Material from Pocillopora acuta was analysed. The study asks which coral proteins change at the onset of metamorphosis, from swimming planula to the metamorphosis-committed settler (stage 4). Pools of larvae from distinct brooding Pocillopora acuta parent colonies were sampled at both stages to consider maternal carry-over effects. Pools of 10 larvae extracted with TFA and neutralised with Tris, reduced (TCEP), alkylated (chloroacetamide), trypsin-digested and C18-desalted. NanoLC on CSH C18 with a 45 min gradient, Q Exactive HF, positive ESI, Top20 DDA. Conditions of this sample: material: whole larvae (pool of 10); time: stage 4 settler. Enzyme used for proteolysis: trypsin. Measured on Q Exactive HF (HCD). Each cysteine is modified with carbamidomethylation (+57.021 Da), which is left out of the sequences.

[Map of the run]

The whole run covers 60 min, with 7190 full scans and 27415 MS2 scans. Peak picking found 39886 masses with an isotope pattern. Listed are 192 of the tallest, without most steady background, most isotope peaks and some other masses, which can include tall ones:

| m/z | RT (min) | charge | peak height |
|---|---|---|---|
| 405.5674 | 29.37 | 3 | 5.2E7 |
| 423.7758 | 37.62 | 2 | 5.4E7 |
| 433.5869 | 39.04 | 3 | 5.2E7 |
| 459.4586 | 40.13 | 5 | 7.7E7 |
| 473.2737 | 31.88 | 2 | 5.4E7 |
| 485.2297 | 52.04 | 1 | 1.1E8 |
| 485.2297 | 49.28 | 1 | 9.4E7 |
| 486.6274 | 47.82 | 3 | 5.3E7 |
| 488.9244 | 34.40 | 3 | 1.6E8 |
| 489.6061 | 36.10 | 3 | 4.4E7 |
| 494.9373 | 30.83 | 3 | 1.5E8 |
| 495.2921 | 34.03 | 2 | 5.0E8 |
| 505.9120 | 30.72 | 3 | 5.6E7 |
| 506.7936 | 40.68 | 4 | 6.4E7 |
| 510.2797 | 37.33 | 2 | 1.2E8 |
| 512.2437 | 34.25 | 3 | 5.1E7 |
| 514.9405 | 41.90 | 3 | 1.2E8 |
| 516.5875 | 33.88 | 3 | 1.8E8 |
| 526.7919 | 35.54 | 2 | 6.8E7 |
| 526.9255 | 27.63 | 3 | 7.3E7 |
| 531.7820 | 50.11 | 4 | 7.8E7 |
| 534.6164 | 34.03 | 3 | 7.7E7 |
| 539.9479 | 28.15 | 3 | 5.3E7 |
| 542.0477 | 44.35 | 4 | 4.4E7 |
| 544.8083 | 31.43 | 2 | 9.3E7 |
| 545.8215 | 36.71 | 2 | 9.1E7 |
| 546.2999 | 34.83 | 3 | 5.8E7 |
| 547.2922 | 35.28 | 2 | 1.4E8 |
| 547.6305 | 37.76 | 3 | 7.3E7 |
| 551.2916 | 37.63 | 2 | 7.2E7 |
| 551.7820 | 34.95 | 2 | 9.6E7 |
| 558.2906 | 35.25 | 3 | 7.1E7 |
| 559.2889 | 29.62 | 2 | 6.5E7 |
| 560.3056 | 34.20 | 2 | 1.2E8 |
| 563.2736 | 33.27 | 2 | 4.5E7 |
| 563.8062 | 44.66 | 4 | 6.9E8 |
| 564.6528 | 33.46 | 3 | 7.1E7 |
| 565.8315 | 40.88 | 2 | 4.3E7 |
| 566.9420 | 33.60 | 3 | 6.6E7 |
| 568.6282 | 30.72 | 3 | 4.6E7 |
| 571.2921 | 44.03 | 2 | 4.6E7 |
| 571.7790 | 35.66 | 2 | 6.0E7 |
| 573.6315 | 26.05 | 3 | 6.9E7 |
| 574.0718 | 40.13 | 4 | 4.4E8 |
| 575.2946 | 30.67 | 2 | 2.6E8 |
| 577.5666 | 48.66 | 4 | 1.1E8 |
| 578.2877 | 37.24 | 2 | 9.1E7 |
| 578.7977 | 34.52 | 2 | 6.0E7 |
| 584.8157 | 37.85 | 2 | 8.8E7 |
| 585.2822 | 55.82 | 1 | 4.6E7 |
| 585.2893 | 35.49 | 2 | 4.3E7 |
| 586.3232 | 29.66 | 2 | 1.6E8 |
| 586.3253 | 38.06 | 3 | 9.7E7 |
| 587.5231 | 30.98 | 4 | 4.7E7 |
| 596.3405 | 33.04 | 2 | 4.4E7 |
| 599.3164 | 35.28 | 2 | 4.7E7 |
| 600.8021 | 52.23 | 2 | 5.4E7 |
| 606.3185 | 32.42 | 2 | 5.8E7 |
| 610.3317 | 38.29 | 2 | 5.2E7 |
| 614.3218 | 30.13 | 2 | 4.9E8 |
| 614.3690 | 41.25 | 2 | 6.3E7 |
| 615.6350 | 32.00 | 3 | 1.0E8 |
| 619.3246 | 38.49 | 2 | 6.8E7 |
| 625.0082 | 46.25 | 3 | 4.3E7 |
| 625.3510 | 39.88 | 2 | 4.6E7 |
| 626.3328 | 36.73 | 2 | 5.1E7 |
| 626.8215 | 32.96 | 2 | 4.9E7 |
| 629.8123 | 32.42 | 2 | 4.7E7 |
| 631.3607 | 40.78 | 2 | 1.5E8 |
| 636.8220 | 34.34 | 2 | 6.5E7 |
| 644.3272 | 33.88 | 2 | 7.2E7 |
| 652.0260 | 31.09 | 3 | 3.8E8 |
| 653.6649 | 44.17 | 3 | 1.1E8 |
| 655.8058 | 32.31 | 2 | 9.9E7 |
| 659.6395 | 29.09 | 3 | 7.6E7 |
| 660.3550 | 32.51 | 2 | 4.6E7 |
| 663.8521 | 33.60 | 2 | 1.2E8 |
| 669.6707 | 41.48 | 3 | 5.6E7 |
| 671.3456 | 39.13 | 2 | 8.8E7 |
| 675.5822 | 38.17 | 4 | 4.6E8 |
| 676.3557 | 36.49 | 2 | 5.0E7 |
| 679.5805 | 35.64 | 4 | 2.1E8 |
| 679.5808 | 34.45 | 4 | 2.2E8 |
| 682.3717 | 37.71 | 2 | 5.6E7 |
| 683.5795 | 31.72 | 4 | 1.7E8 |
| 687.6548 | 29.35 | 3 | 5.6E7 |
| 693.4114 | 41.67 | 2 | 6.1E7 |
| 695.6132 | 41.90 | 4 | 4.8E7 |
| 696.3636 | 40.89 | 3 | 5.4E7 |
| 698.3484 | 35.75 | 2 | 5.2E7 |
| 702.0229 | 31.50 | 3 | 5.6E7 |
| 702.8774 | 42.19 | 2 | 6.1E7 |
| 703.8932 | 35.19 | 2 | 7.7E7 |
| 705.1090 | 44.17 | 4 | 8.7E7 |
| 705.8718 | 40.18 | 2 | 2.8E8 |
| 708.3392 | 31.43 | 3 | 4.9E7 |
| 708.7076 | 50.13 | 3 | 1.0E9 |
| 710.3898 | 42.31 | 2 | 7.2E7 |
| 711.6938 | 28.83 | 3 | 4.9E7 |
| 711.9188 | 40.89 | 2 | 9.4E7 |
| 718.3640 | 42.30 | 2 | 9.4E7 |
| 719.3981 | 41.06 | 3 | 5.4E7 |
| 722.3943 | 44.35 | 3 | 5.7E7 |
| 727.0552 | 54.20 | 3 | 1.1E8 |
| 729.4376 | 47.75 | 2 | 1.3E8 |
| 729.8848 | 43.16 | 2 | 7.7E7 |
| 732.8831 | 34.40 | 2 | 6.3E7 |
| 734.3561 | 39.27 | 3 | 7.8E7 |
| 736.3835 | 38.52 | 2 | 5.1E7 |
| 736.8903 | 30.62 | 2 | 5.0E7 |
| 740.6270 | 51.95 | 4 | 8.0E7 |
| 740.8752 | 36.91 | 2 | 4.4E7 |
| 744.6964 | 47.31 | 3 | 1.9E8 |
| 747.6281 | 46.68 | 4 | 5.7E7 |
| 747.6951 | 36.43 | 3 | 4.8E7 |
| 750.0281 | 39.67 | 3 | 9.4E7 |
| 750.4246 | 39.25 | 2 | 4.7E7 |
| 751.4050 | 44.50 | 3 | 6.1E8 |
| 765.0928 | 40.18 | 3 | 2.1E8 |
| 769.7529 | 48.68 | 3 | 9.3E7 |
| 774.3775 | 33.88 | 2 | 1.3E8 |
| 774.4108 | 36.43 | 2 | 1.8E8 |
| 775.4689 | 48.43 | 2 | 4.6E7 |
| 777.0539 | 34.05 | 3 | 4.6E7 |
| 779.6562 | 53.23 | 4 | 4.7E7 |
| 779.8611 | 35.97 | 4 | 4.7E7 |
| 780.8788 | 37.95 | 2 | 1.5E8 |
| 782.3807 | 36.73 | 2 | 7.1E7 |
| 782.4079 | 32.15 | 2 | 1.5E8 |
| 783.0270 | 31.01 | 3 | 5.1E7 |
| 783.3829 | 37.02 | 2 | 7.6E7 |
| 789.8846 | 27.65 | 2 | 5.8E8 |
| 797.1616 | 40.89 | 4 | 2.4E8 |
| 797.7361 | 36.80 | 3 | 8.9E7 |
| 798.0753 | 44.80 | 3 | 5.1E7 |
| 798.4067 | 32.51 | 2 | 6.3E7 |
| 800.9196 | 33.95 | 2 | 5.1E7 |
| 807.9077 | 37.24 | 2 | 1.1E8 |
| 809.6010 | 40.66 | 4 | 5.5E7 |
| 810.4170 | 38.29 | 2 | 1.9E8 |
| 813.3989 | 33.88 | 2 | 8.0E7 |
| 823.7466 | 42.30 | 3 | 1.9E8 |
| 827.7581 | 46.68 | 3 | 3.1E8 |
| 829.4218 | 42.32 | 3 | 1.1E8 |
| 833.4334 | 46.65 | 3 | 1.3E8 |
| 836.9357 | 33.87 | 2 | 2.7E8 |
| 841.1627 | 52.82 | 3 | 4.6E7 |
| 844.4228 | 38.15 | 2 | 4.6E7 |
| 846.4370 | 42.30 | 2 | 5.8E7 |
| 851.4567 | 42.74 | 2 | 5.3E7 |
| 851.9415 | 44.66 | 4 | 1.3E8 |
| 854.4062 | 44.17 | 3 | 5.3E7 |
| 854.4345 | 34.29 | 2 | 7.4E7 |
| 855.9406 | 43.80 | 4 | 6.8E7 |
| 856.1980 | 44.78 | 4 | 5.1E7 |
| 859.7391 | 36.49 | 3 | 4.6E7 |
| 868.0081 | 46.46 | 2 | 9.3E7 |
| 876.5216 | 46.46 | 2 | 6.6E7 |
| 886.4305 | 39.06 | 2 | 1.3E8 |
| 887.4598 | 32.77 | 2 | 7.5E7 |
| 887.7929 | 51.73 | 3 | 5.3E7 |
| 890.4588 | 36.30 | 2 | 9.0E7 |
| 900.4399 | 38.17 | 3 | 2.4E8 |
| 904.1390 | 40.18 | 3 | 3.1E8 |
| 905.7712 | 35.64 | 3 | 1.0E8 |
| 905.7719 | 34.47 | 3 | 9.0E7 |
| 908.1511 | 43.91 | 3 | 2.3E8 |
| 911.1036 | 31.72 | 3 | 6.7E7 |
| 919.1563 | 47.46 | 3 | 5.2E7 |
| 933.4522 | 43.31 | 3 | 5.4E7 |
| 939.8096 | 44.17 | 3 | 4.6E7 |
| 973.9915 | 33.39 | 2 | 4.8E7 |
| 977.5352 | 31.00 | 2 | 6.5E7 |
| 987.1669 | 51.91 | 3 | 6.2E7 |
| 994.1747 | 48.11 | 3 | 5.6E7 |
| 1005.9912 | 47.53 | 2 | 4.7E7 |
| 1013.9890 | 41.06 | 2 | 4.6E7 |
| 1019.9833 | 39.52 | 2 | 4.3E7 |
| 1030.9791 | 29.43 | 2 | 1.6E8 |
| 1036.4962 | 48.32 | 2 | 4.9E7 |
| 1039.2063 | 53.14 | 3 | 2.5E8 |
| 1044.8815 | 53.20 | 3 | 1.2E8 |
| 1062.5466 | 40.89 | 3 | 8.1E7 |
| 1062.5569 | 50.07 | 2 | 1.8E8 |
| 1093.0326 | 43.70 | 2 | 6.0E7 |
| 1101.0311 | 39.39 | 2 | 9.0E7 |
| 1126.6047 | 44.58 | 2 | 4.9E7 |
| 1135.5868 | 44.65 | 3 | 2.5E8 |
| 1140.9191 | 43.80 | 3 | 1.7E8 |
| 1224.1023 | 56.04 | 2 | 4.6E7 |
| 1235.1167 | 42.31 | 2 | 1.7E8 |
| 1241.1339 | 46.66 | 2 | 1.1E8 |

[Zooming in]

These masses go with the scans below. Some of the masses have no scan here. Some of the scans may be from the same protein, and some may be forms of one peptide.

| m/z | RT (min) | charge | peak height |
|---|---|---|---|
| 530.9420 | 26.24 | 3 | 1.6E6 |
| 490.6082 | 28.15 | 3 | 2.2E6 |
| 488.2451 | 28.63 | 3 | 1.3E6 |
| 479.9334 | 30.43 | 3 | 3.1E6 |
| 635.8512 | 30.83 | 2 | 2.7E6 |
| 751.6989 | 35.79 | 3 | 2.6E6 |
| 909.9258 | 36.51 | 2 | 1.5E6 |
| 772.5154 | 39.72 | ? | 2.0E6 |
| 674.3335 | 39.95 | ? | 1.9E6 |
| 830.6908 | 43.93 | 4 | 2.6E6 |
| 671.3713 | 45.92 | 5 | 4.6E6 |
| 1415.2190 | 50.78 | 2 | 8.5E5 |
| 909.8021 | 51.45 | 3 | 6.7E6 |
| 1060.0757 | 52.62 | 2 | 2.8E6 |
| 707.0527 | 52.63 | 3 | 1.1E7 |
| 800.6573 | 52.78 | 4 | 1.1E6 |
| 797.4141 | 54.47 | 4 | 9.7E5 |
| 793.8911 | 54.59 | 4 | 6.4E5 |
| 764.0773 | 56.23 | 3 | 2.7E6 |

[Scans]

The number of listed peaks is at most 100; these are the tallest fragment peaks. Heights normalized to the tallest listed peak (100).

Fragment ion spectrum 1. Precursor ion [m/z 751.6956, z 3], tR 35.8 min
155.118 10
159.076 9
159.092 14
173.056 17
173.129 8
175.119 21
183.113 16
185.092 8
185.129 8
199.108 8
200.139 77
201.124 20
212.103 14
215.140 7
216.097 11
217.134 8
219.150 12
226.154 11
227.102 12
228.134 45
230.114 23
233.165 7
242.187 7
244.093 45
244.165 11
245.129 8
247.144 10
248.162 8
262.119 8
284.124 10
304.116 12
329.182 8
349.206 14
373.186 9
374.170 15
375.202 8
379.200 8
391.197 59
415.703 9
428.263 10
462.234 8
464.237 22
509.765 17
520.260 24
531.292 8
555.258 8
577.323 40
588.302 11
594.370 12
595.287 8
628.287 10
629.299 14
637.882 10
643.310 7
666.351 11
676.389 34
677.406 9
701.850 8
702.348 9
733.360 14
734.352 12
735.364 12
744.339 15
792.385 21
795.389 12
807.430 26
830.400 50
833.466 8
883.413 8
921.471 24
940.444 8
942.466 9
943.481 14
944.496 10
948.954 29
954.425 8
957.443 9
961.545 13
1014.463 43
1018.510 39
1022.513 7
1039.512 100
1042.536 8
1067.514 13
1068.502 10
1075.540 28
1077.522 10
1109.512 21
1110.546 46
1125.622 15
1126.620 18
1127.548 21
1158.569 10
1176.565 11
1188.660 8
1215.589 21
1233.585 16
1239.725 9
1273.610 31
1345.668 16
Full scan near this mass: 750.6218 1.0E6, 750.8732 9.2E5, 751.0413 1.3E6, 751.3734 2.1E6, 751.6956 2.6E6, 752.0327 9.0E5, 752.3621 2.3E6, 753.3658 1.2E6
Fragment assignments:
* 175.119 = y1
* 531.292 = y4
* 830.400 = y7
* 415.703 = y7(2+)
* 943.481 = y8
* 1158.569 = y11
* 1215.589 = y12
* 948.954 = y17(2+)
* 173.056 = b2
* 244.093 = b3
* 940.444 = y17-NH3(2+)
* 883.413 = b8-H2O
* 795.389 = b16-H2O(2+)
* 216.097 = a3
* 159.092 = immonium W
Peptide matches: {"DGAIPFWNHGGSAIPSDDQIR": "confident, 99%"}

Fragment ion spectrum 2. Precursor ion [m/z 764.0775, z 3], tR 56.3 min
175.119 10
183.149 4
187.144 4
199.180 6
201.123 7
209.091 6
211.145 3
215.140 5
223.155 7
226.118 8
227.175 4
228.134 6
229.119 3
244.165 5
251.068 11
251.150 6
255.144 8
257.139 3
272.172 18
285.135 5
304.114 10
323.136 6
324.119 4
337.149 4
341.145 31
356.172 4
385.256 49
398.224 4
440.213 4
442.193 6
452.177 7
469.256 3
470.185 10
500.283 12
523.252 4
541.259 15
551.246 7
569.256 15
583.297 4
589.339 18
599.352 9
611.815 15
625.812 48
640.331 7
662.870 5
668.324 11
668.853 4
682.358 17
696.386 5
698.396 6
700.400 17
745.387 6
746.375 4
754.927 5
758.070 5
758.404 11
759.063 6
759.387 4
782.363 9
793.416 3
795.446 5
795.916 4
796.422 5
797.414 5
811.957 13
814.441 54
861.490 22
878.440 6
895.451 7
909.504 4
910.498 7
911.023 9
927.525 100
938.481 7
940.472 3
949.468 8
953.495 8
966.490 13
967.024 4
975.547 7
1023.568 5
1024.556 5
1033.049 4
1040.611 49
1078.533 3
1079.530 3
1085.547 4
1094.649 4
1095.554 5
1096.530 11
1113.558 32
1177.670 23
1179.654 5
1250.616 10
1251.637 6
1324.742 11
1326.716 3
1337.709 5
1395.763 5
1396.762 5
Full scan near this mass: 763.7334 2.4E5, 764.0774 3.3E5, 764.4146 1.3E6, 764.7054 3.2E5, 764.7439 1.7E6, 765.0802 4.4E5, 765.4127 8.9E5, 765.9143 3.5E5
Fragment assignments: none
Peptide matches: unknown

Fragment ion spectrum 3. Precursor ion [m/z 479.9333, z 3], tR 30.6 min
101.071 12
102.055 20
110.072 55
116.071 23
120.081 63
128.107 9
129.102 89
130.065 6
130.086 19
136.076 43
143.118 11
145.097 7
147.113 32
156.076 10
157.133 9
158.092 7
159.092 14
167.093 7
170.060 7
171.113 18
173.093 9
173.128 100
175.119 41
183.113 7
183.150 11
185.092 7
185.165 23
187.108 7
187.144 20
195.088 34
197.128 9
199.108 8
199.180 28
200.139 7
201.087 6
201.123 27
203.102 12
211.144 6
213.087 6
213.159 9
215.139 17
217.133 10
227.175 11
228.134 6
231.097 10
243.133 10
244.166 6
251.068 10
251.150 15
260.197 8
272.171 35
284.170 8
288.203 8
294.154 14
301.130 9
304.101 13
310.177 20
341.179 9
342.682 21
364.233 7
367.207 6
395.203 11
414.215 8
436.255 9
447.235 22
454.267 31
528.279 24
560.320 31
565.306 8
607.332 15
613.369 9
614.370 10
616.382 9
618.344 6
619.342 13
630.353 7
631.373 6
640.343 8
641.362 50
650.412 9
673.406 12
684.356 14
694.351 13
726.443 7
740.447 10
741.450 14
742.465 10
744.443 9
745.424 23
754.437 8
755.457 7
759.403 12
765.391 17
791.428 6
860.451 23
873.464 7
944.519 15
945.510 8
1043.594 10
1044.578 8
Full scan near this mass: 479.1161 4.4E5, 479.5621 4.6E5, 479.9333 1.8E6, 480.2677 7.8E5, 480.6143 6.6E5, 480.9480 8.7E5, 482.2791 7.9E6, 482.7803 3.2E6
Fragment assignments:
* 147.113 = y1
* 310.177 = y2
* 447.235 = y3
* 560.320 = y4
* 673.406 = y5
* 744.443 = y6
* 944.519 = y8
* 1043.594 = y9
* 619.342 = y11(2+)
* 201.123 = b2
* 395.203 = b4
* 565.306 = b6
* 694.351 = b7
* 765.391 = b8
* 129.102 = y1-H2O
* 130.086 = y1-NH3
* 183.113 = b2-H2O
* 173.128 = a2
* 367.207 = a4
* 294.154 = internal GHV
* 364.233 = internal ILH
* 414.215 = internal LHY
* 102.055 = immonium E
* 110.072 = immonium H
* 136.076 = immonium Y
Peptide matches: {"SLGHVAEAILHYK": "confident, 99%"}

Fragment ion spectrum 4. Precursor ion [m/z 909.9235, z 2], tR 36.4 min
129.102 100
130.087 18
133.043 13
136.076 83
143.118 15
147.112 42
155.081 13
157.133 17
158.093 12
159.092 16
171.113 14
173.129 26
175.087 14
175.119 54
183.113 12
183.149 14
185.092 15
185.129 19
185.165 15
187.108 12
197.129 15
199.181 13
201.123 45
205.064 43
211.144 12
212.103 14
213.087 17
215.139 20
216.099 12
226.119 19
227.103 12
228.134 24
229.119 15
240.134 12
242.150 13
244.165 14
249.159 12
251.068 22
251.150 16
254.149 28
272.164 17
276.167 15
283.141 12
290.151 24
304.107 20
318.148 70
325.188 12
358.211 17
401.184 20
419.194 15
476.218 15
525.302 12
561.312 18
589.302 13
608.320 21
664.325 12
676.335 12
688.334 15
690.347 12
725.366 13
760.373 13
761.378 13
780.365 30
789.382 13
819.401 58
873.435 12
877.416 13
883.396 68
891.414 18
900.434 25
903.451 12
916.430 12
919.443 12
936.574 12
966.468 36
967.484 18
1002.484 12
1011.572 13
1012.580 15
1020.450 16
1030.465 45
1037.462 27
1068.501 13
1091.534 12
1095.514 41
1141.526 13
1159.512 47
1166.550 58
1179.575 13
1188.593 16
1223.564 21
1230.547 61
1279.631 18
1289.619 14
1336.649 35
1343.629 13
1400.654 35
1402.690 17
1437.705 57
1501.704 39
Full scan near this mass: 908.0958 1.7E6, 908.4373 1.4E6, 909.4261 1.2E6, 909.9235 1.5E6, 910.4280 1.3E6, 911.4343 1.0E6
Fragment assignments:
* 175.119 = y1
* 276.167 = y2
* 883.396 = y7
* 1030.465 = y8
* 1159.512 = y9
* 1230.547 = y10
* 1343.629 = y11
* 1400.654 = y12
* 1501.704 = y13
* 205.064 = b2
* 318.148 = b3
* 419.194 = b4
* 476.218 = b5
* 589.302 = b6
* 789.382 = b8
* 158.093 = y1-NH3
* 819.401 = y7-CH4SO
* 966.468 = y8-CH4SO
* 1095.514 = y9-CH4SO
* 1166.550 = y10-CH4SO
* 1279.631 = y11-CH4SO
* 1336.649 = y12-CH4SO
* 1437.705 = y13-CH4SO
* 254.149 = b3-CH4SO
* 401.184 = b4-H2O
* 525.302 = b6-CH4SO
* 290.151 = a3
* 242.150 = internal GLA
* 136.076 = immonium Y
Peptide matches: {"M(ox)GITGLAEFPYAM(ox)ETR": "confident, 99%"}

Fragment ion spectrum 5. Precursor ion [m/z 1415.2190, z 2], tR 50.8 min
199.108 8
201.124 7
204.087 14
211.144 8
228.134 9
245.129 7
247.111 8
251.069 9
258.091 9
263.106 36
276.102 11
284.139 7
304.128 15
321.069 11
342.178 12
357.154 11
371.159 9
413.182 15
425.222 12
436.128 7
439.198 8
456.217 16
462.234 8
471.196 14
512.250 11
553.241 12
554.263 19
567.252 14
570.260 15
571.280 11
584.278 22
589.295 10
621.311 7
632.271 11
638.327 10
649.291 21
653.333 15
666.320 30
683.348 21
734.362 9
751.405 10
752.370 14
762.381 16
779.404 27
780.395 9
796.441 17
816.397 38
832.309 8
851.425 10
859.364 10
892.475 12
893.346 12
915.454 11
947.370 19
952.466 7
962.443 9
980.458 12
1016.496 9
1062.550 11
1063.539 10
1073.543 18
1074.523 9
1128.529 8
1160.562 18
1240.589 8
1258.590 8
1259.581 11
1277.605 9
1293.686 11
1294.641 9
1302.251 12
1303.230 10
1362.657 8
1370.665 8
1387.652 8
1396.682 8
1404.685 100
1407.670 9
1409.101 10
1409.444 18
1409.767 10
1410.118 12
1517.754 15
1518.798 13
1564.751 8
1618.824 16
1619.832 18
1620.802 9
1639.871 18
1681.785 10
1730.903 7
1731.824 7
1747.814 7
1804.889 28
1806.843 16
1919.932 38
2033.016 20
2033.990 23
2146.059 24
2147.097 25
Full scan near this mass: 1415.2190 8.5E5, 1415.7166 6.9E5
Fragment assignments:
* 425.222 = y3
* 554.263 = y4
* 653.333 = y5
* 816.397 = y6
* 915.454 = y7
* 1016.496 = y8
* 1073.543 = y9
* 1160.562 = y10
* 1404.685 = y12
* 1517.754 = y13
* 1618.824 = y14
* 1804.889 = y16
* 1919.932 = y17
* 2033.016 = y18
* 2146.059 = y19
* 228.134 = b2
* 342.178 = b3
* 456.217 = b4
* 584.278 = b5
* 683.348 = b6
* 796.441 = b7
* 1387.652 = y12-NH3
* 439.198 = b4-NH3
* 567.252 = b5-NH3
* 666.320 = b6-NH3
* 779.404 = b7-NH3
* 892.475 = b8-NH3
* 1063.539 = b10-H2O
* 1294.641 = b12-NH3
* 201.124 = internal TV
* 211.144 = internal LP
* 245.129 = internal PF
* 357.154 = internal NNQ
* 471.196 = internal NNNQ
* 589.295 = internal PFSGTV
* 1619.832 = y14 isotope
Peptide matches: {"INNNQVLIDGETLPFSGTVYVEFMK at M+1": "confident, 99%"}

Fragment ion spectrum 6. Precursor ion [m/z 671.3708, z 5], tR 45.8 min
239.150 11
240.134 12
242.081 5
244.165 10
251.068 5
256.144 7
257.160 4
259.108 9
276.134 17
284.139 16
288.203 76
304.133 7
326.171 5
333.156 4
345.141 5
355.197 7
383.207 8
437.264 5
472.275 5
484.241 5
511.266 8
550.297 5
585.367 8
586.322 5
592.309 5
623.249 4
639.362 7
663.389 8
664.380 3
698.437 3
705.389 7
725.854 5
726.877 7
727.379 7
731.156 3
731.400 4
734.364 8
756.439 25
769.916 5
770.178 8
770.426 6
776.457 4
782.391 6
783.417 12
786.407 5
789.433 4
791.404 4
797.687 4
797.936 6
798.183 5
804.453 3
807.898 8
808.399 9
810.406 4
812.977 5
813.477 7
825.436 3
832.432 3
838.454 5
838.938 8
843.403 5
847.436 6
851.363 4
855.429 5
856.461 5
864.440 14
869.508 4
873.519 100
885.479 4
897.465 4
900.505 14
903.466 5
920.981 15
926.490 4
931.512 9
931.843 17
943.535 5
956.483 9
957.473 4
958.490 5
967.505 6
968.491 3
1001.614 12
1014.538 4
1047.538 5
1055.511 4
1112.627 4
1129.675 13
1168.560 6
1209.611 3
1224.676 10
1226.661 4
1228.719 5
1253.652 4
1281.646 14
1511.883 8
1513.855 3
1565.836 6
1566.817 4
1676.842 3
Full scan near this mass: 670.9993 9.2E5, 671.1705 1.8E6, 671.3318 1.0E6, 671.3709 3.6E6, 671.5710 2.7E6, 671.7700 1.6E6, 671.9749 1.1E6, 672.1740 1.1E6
Fragment assignments:
* 288.203 = y2
* 550.297 = y4
* 663.389 = y5
* 776.457 = y6
* 873.519 = y7
* 437.264 = y7(2+)
* 1001.614 = y8
* 1129.675 = y9
* 1228.719 = y10
* 472.275 = y11(3+)
* 1511.883 = y12
* 756.439 = y12(2+)
* 812.977 = y13(2+)
* 869.508 = y14(2+)
* 770.426 = y19(3+)
* 789.433 = y20(3+)
* 931.512 = y24(3+)
* 276.134 = b2
* 333.156 = b3
* 786.407 = b7
* 885.479 = b8
* 734.364 = b14(2+)
* 807.898 = b15(2+)
* 864.440 = b16(2+)
* 920.981 = b17(2+)
* 1112.627 = y9-NH3
* 259.108 = b2-NH3
* 639.362 = b6-H2O
* 725.854 = b14-NH3(2+)
* 855.429 = b16-H2O(2+)
* 256.144 = internal PW-CO
* 257.160 = internal QK
* 284.139 = internal PW
* 326.171 = internal PEV
* 345.141 = internal TGEG
* 355.197 = internal KPE
* 383.207 = internal PWV
* 484.241 = internal PEVTG
* 511.266 = internal PWVQ
* 586.322 = internal PIIFD
* 808.399 = b15(2+) isotope
* 813.477 = y13(2+) isotope
* 931.843 = y24(3+) isotope
Peptide matches: {"FQGVKPEVTGEGTHFLIPWVQKPIIFDIR at M+1": "confident, 99%"}

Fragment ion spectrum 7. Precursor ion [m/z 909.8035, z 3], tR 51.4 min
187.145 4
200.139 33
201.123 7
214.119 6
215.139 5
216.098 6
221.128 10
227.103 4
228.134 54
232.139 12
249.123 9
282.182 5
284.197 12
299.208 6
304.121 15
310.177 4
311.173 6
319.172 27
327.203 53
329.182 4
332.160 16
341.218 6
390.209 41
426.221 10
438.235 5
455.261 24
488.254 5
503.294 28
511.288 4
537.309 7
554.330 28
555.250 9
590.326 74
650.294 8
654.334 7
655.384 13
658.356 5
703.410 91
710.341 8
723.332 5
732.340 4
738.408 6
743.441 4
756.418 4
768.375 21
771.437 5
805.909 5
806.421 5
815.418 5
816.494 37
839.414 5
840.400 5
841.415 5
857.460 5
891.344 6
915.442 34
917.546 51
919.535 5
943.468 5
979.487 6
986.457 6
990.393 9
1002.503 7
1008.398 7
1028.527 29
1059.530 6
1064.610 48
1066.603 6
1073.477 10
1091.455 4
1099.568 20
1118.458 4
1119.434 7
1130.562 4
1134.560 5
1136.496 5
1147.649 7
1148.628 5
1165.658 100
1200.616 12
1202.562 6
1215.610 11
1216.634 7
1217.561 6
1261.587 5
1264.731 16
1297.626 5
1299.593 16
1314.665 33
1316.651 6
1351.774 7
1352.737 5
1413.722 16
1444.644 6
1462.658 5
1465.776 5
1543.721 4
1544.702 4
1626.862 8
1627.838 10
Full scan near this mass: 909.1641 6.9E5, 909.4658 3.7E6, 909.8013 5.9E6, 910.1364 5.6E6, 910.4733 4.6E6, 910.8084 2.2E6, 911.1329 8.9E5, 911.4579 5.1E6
Fragment assignments:
* 426.221 = y4
* 654.334 = y6
* 768.375 = y7
* 915.442 = y8
* 1028.527 = y9
* 1099.568 = y10
* 1200.616 = y11
* 1413.722 = y13
* 1626.862 = y16
* 943.468 = y18(2+)
* 284.197 = b3
* 658.356 = b7
* 771.437 = b8
* 1002.503 = b10
* 1215.610 = b13
* 1314.665 = b14
* 1297.626 = y12-NH3
Peptide matches: {"LGILGM(ox)GIACVGGVVNTALFNVEGGHR": "confident, 99%"}
Likely co-fragmented peptide: NLVQVTTTDSSDNSVTFTILSLASGR (3+, m/z 909.47): b2 228.134, y2 232.139, y3 319.172, b3 327.203, y4 390.209, b4 455.261, y5 503.294, b5 554.330, y6 590.326, y7 703.410, y8 816.494, y9 917.546, b10 1059.530, y10 1064.610, y11 1165.658, b12 1261.587, y12 1264.731, b14 1462.658

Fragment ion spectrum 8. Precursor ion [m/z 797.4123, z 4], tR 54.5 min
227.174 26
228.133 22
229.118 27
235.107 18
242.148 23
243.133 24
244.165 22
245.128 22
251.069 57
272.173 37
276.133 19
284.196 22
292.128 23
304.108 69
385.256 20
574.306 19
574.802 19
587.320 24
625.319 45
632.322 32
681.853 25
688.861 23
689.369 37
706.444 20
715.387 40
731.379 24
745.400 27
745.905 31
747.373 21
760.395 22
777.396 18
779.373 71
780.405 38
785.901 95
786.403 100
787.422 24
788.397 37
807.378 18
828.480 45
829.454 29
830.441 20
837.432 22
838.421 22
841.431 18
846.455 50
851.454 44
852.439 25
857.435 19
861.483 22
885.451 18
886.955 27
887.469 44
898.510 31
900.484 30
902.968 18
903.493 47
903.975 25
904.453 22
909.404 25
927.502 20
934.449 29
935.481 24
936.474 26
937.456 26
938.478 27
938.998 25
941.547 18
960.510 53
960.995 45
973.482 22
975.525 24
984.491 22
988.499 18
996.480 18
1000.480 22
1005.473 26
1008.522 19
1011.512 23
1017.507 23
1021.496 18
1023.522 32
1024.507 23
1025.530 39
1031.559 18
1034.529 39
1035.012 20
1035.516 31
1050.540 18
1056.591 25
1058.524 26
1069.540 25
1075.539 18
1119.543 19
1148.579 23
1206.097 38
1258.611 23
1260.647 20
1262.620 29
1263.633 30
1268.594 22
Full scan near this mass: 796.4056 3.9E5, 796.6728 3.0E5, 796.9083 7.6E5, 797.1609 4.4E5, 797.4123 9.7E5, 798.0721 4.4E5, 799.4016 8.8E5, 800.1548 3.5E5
Fragment assignments:
* 807.378 = y7
* 1268.594 = y11
* 934.449 = y16(2+)
* 1034.529 = y18(2+)
* 1148.579 = y20(2+)
* 1206.097 = y21(2+)
* 1262.620 = y22(2+)
* 936.474 = y25(3+)
* 1025.530 = y18-H2O(2+)
Peptide matches: {"AASFGLILDDISLTHLTFGKEFTEAVEMK at M+3": "tentative, 40%"}

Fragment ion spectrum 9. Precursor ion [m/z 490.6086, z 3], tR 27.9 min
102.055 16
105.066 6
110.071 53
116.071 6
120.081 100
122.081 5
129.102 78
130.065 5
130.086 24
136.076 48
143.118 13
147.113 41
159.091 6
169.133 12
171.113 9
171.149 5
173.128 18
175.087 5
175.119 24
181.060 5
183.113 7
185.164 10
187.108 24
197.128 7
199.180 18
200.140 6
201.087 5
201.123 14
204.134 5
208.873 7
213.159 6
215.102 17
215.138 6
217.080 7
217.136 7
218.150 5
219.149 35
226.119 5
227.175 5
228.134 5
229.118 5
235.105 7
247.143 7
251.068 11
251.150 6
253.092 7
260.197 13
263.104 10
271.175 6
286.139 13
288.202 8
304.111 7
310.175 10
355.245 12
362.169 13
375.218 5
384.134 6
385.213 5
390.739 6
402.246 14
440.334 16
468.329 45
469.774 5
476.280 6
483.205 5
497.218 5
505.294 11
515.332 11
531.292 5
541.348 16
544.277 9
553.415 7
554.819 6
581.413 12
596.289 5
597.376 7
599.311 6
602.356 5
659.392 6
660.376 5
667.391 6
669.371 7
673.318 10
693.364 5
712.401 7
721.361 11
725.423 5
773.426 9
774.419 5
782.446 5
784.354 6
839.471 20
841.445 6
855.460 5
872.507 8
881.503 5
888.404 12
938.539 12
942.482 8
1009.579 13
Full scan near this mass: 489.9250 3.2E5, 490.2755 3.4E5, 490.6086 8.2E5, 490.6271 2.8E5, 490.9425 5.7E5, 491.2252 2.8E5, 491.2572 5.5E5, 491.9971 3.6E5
Fragment assignments:
* 147.113 = y1
* 260.197 = y2
* 597.376 = y5
* 725.423 = y6
* 839.471 = y7
* 938.539 = y8
* 469.774 = y8(2+)
* 1009.579 = y9
* 505.294 = y9(2+)
* 554.819 = y10(2+)
* 247.143 = b2
* 362.169 = b3
* 129.102 = y1-H2O
* 130.086 = y1-NH3
* 219.149 = a2
* 286.139 = internal DVA
* 110.071 = immonium H
* 120.081 = immonium F
Peptide matches: {"VFDVAVNQHTVLK": "confident, 99%"}

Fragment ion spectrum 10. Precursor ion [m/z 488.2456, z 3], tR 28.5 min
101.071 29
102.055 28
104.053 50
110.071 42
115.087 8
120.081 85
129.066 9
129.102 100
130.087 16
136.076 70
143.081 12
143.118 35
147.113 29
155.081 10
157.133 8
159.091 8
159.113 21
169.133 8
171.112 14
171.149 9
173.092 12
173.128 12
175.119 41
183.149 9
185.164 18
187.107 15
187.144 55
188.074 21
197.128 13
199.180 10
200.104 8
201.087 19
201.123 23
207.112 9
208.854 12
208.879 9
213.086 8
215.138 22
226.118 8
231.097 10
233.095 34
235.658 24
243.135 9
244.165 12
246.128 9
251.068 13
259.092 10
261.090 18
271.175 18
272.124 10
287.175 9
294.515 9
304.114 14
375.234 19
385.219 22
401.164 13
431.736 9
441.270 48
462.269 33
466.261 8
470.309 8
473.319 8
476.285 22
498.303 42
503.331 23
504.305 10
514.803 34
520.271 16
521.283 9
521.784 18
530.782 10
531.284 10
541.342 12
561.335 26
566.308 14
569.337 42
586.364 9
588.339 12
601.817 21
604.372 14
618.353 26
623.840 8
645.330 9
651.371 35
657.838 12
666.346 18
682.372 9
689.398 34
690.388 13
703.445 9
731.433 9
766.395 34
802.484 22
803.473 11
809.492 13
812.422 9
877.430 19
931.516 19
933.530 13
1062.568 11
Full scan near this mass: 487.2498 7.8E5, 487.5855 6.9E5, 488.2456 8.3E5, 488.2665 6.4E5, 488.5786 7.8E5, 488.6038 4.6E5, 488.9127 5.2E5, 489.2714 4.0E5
Fragment assignments:
* 175.119 = y1
* 375.234 = y3
* 503.331 = y4
* 618.353 = y5
* 689.398 = y6
* 802.484 = y7
* 931.516 = y8
* 466.261 = y8(2+)
* 530.782 = y9(2+)
* 566.308 = y10(2+)
* 601.817 = y11(2+)
* 666.346 = y12(2+)
* 261.090 = b2
* 521.784 = y9-H2O(2+)
* 657.838 = y12-NH3(2+)
* 233.095 = a2
* 102.055 = immonium E
* 104.053 = immonium M
* 531.284 = y9(2+) isotope
Peptide matches: {"MEAAEEIADKLSR": "confident, 99%"}

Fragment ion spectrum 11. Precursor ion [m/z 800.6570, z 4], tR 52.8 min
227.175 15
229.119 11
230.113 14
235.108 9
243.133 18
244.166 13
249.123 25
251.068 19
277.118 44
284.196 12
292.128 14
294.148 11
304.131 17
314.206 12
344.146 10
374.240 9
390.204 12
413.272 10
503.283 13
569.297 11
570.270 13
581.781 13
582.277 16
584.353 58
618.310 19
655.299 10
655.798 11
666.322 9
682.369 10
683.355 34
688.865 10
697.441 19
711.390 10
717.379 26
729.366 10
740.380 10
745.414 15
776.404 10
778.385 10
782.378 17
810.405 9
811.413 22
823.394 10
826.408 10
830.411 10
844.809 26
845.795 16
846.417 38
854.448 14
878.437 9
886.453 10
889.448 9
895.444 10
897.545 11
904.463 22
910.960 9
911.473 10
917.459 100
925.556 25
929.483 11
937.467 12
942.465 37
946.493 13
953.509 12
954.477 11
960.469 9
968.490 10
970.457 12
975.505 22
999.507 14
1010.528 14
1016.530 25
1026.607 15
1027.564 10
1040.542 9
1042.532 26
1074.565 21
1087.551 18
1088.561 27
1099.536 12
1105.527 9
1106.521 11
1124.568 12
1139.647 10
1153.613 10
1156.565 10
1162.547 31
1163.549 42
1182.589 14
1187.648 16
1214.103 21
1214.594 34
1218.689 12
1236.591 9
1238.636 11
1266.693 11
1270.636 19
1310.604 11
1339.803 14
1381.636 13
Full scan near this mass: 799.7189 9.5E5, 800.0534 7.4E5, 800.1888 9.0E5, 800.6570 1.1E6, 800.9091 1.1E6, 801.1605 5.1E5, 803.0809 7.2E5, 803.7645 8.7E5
Fragment assignments:
* 294.148 = y2
* 823.394 = y7
* 970.457 = y8
* 942.465 = y16(2+)
* 1042.532 = y18(2+)
* 1156.565 = y20(2+)
* 1214.103 = y21(2+)
* 1270.636 = y22(2+)
* 230.113 = b3
* 277.118 = y2-NH3
* 1010.528 = y18-CH4SO(2+)
* 1238.636 = y22-CH4SO(2+)
* 1214.594 = y21(2+) isotope
Peptide matches: {"AASFGLILDDISLTHLTFGKEFTEAVEM(ox)K": "fairly confident, 90%"}
Likely co-fragmented peptide: APTGELLEMYGM(ox)AVAEVDENLK (3+, m/z 799.38): y3 374.240, y4 503.283, b6 569.297, y5 618.310, y6 717.379, y7 846.417, y8 917.459, y9 1016.530, b10 1105.527, b11 1162.547

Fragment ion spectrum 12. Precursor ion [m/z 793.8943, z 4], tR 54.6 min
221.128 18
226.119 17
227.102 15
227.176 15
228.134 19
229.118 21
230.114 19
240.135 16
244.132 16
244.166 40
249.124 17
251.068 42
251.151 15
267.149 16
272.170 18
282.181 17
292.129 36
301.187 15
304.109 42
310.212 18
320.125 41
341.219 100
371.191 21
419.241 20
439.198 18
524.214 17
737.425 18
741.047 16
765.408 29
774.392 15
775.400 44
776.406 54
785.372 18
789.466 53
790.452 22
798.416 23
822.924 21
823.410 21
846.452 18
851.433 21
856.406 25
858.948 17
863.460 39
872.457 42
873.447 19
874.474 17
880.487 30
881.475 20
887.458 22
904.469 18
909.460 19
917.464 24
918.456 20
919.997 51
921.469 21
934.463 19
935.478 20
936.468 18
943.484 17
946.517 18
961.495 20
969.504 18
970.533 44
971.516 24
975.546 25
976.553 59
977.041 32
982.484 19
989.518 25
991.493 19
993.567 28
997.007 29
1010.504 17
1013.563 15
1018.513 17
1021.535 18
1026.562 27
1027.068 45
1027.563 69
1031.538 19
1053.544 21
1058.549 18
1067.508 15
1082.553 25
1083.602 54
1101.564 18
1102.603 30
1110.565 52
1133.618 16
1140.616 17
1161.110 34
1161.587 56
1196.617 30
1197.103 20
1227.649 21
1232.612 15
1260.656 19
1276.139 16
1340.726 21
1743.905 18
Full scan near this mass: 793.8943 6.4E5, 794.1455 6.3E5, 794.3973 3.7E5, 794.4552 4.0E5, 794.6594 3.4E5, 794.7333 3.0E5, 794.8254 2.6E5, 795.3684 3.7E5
Fragment assignments:
* 244.166 = y2
* 341.219 = y3
* 880.487 = y8
* 993.567 = y9
* 846.452 = y15(2+)
* 961.495 = y17(2+)
* 997.007 = y18(2+)
* 1053.544 = y19(2+)
* 1110.565 = y21(2+)
* 1161.110 = y22(2+)
* 774.392 = y22(3+)
* 1196.617 = y23(2+)
* 320.125 = b3
* 524.214 = b5
* 863.460 = y8-NH3
* 975.546 = y9-H2O
* 976.553 = y9-NH3
* 1101.564 = y21-H2O(2+)
* 292.129 = a3
* 228.134 = internal GGL
* 230.114 = internal SAA
Peptide matches: {"N(deam)GFFGVSAATGGLADDHDVLSFITHSLTPPK": "fairly confident, 90%"}

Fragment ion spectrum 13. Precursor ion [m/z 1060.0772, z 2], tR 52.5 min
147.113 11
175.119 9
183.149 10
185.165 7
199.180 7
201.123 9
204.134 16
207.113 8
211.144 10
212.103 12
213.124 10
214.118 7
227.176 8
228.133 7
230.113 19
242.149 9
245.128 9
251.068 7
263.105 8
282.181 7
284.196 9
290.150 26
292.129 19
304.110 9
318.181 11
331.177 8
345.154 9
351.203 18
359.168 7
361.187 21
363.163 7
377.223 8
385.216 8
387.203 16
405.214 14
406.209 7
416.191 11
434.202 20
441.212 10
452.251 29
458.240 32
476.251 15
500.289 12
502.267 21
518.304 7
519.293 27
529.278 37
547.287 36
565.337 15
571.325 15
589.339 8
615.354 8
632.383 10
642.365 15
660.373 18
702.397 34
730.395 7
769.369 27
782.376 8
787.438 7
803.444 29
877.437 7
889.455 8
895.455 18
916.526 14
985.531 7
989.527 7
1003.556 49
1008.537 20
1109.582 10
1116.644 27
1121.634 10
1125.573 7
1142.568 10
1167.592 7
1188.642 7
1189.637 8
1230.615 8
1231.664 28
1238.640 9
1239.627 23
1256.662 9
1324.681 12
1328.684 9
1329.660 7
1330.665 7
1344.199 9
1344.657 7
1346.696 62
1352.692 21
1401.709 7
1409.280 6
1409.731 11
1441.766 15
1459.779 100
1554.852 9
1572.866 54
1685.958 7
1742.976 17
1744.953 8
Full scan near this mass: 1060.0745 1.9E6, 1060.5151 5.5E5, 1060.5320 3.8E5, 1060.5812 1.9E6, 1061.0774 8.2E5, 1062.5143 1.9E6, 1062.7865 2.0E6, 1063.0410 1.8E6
Fragment assignments:
* 147.113 = y1
* 204.134 = y2
* 351.203 = y3
* 452.251 = y4
* 565.337 = y5
* 702.397 = y6
* 803.444 = y7
* 916.526 = y8
* 1003.556 = y9
* 1116.644 = y10
* 1231.664 = y11
* 1346.696 = y12
* 1459.779 = y13
* 730.395 = y13(2+)
* 1572.866 = y14
* 1685.958 = y15
* 1742.976 = y16
* 230.113 = b3
* 434.202 = b5
* 547.287 = b6
* 660.373 = b7
* 1328.684 = y12-H2O
* 1329.660 = y12-NH3
* 1441.766 = y13-H2O
* 1554.852 = y14-H2O
* 212.103 = b3-H2O
* 359.168 = b4-H2O
* 416.191 = b5-H2O
* 529.278 = b6-H2O
* 642.365 = b7-H2O
* 406.209 = a5
* 519.293 = a6
* 199.180 = internal LI-CO
* 201.123 = internal IS
* 227.176 = internal LI
* 284.196 = internal GLI
* 292.129 = internal SFG
* 318.181 = internal FGL
* 405.214 = internal SFGL
* 1330.665 = y12-NH3 isotope
Peptide matches: {"AASFGLILDDISLTHLTFGK": "confident, 99%"}

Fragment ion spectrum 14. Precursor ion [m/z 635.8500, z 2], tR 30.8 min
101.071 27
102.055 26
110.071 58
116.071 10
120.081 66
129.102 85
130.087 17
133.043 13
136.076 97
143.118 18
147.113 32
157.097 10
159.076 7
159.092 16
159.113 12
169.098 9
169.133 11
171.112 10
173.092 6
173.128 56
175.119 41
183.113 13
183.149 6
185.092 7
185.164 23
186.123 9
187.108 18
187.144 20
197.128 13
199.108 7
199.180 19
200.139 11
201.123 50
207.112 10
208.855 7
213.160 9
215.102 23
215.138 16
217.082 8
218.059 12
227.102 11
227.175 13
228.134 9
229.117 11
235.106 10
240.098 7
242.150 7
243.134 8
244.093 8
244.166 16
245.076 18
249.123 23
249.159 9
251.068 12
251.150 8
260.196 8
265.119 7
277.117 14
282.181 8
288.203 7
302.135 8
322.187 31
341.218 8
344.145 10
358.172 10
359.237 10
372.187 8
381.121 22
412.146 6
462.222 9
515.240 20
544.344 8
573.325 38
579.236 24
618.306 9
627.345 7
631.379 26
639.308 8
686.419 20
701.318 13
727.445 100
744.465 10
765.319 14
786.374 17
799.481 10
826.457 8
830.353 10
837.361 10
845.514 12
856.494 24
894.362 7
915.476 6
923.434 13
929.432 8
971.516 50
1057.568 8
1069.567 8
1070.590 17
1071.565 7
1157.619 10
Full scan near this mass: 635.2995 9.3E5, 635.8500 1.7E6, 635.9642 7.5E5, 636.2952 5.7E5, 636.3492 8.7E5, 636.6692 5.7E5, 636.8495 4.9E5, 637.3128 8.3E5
Fragment assignments:
* 175.119 = y1
* 288.203 = y2
* 359.237 = y3
* 727.445 = y7
* 856.494 = y8
* 971.516 = y9
* 1070.590 = y10
* 1157.619 = y11
* 201.123 = b2
* 183.113 = b2-H2O
* 282.181 = b3-H2O
* 173.128 = a2
* 627.345 = prec-NH3(2+)
* 242.150 = internal GIA
* 302.135 = internal SVD
* 344.145 = internal VDE
* 102.055 = immonium E
Peptide matches: {"LSVDEPTGIALR": "fairly confident, 90%"}

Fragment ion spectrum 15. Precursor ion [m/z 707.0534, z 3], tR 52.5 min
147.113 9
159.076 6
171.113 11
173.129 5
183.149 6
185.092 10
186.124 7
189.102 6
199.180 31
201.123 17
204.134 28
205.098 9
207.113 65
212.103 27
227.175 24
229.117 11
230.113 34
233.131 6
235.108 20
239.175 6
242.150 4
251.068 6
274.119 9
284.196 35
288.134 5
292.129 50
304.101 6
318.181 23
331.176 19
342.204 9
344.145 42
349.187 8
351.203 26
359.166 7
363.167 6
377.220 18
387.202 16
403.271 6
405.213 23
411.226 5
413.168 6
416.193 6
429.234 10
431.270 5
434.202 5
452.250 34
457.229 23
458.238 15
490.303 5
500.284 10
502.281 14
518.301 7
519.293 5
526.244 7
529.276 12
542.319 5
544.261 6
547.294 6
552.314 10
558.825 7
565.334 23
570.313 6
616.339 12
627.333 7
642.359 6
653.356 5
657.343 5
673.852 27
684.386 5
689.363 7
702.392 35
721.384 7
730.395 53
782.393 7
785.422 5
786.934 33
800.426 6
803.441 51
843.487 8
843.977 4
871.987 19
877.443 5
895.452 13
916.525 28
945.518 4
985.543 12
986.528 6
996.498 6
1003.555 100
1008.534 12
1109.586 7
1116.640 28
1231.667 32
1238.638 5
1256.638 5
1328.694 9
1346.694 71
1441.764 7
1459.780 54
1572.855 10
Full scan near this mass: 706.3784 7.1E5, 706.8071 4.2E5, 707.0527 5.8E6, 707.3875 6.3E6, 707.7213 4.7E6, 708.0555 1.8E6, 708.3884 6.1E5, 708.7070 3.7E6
Same neutral mass as scan 13, at another charge and at about the same time. Recurring here: scan 13's y8, y9, y10, y11, y12, y13, y13(2+) and y14.
Fragment assignments:
* 147.113 = y1
* 204.134 = y2
* 351.203 = y3
* 452.250 = y4
* 565.334 = y5
* 702.392 = y6
* 803.441 = y7
* 916.525 = y8
* 1003.555 = y9
* 502.281 = y9(2+)
* 1116.640 = y10
* 558.825 = y10(2+)
* 1231.667 = y11
* 616.339 = y11(2+)
* 1346.694 = y12
* 673.852 = y12(2+)
* 1459.780 = y13
* 730.395 = y13(2+)
* 1572.855 = y14
* 786.934 = y14(2+)
* 871.987 = y16(2+)
* 945.518 = y17(2+)
* 230.113 = b3
* 434.202 = b5
* 186.124 = y2-H2O
* 684.386 = y6-H2O
* 785.422 = y7-H2O
* 985.543 = y9-H2O
* 986.528 = y9-NH3
* 1328.694 = y12-H2O
* 1441.764 = y13-H2O
* 721.384 = y13-H2O(2+)
* 212.103 = b3-H2O
* 416.193 = b5-H2O
* 529.276 = b6-H2O
* 642.359 = b7-H2O
* 159.076 = internal AS
* 171.113 = internal GL
* 173.129 = internal IS-CO
* 199.180 = internal LI-CO
* 201.123 = internal IS
* 205.098 = internal FG
* 207.113 = internal SF-CO
* 227.175 = internal LI
* 229.117 = internal LD
* 235.108 = internal SF
* 274.119 = internal SFG-H2O
* 284.196 = internal GLI
* 292.129 = internal SFG
* 318.181 = internal FGL
* 342.204 = internal ILD
* 344.145 = internal LDD
* 363.167 = internal ASFG
* 405.213 = internal SFGL
* 429.234 = internal DISL
* 457.229 = internal ILDD
Peptide matches: {"AASFGLILDDISLTHLTFGK": "confident, 99%"}

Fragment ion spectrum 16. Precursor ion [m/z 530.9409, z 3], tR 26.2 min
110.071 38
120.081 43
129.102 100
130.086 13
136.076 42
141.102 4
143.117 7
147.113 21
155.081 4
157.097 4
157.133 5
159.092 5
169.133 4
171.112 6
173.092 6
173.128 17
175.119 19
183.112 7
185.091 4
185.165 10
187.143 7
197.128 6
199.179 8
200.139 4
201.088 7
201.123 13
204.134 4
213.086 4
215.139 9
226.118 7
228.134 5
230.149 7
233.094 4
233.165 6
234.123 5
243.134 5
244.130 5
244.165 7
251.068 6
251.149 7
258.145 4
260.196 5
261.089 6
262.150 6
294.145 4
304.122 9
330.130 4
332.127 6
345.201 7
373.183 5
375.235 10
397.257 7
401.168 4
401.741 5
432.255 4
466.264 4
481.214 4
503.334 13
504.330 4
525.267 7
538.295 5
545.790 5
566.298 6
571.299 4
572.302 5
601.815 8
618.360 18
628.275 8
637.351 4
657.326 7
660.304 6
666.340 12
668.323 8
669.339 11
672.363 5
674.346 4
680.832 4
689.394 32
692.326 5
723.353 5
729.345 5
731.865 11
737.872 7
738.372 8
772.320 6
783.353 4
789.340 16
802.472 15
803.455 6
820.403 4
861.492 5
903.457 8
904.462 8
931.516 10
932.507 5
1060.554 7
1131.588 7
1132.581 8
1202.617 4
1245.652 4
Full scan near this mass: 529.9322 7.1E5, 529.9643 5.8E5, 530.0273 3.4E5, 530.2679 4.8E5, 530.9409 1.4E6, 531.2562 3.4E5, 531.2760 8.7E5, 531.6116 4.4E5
Against scan 10, the neutral mass is about 128.09 Da heavier. Recurring here: that scan's y5, y6, y7, y8, y8(2+), y10(2+), y11(2+) and y12(2+).
Fragment assignments:
* 175.119 = y1
* 262.150 = y2
* 375.235 = y3
* 503.334 = y4
* 618.360 = y5
* 689.394 = y6
* 345.201 = y6(2+)
* 802.472 = y7
* 401.741 = y7(2+)
* 931.516 = y8
* 466.264 = y8(2+)
* 1060.554 = y9
* 1131.588 = y10
* 566.298 = y10(2+)
* 1202.617 = y11
* 601.815 = y11(2+)
* 666.340 = y12(2+)
* 731.865 = y13(2+)
* 660.304 = b6
* 789.340 = b7
* 672.363 = y6-NH3
* 657.326 = y12-H2O(2+)
* 723.353 = y13-NH3(2+)
* 772.320 = b7-NH3
* 525.267 = prec-NH3(3+)
* 330.130 = internal AEE
* 332.127 = internal MEA
* 401.168 = internal EAAE
Peptide matches: {"KMEAAEEIADKLSR": "confident, 99%"}

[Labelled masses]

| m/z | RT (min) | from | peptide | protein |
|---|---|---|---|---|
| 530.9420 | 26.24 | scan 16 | KMEAAEEIADKLSR | Prohibitin (A0A3M6THV7) |
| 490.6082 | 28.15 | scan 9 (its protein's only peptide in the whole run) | VFDVAVNQHTVLK | Malectin domain-containing protein (A0A3M6UBE1) (rests on one peptide) |
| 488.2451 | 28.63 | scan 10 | MEAAEEIADKLSR | Prohibitin (A0A3M6THV7) |
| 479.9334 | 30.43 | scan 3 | SLGHVAEAILHYK | Uncharacterized protein (A0A3M6UYF1) |
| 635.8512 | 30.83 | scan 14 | LSVDEPTGIALR | Uncharacterized protein (A0A3M6UYF1) |
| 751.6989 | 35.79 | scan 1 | DGAIPFWNHGGSAIPSDDQIR | L-type lectin-like domain-containing protein (A0AAU9W3W3) |
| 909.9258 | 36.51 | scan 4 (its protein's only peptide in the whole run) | M(ox)GITGLAEFPYAM(ox)ETR | Hcy-binding domain-containing protein (A0A3M6T5T1) (rests on one peptide) |
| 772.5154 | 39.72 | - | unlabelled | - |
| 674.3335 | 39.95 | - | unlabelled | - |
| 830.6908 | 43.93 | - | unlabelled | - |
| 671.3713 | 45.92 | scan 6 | FQGVKPEVTGEGTHFLIPWVQKPIIFDIR at M+1 | Prohibitin (A0A3M6THV7) |
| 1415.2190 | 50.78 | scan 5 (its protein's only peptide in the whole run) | INNNQVLIDGETLPFSGTVYVEFMK at M+1 | Malectin domain-containing protein (A0A3M6UBE1) (rests on one peptide) |
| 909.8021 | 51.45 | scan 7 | LGILGM(ox)GIACVGGVVNTALFNVEGGHR | Prohibitin (A0A3M6THV7) |
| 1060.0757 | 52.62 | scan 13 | AASFGLILDDISLTHLTFGK | Prohibitin (A0A3M6THV7) |
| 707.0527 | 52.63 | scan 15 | AASFGLILDDISLTHLTFGK | Prohibitin (A0A3M6THV7) |
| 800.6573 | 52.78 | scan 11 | AASFGLILDDISLTHLTFGKEFTEAVEM(ox)K | Prohibitin (A0A3M6THV7) |
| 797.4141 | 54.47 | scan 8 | AASFGLILDDISLTHLTFGKEFTEAVEMK at M+3 (only a guess) | Prohibitin (A0A3M6THV7), if the peptide is right |
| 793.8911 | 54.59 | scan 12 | N(deam)GFFGVSAATGGLADDHDVLSFITHSLTPPK | L-type lectin-like domain-containing protein (A0AAU9W3W3) |
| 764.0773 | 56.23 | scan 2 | unlabelled | - |

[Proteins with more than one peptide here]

- Scans 1 and 12: 2 peptides of L-type lectin-like domain-containing protein (PMEA_00035293, A0AAU9W3W3, Pocillopora meandrina). These scans cover residues 47-67 and 227-257 of its 489 residues.
- Scans 3 and 14: 2 peptides of Uncharacterized protein (pdam_00009522, A0A3M6UYF1, Pocillopora damicornis). These scans cover residues 693-704 and 1044-1056 of its 1363 residues.
- Scans 5 and 9: 2 peptides of Malectin domain-containing protein (pdam_00013913, A0A3M6UBE1, Pocillopora damicornis). These scans cover residues 116-128 and 150-174 of its 265 residues.
- Scans 6, 7, 10, 11, 13, 15 and 16: 6 peptides of Prohibitin (pdam_00011584, A0A3M6THV7, Pocillopora damicornis). These scans cover residues 9-35, 42-70, 158-186 and 240-253 of its 275 residues. Scan 8 may belong here too.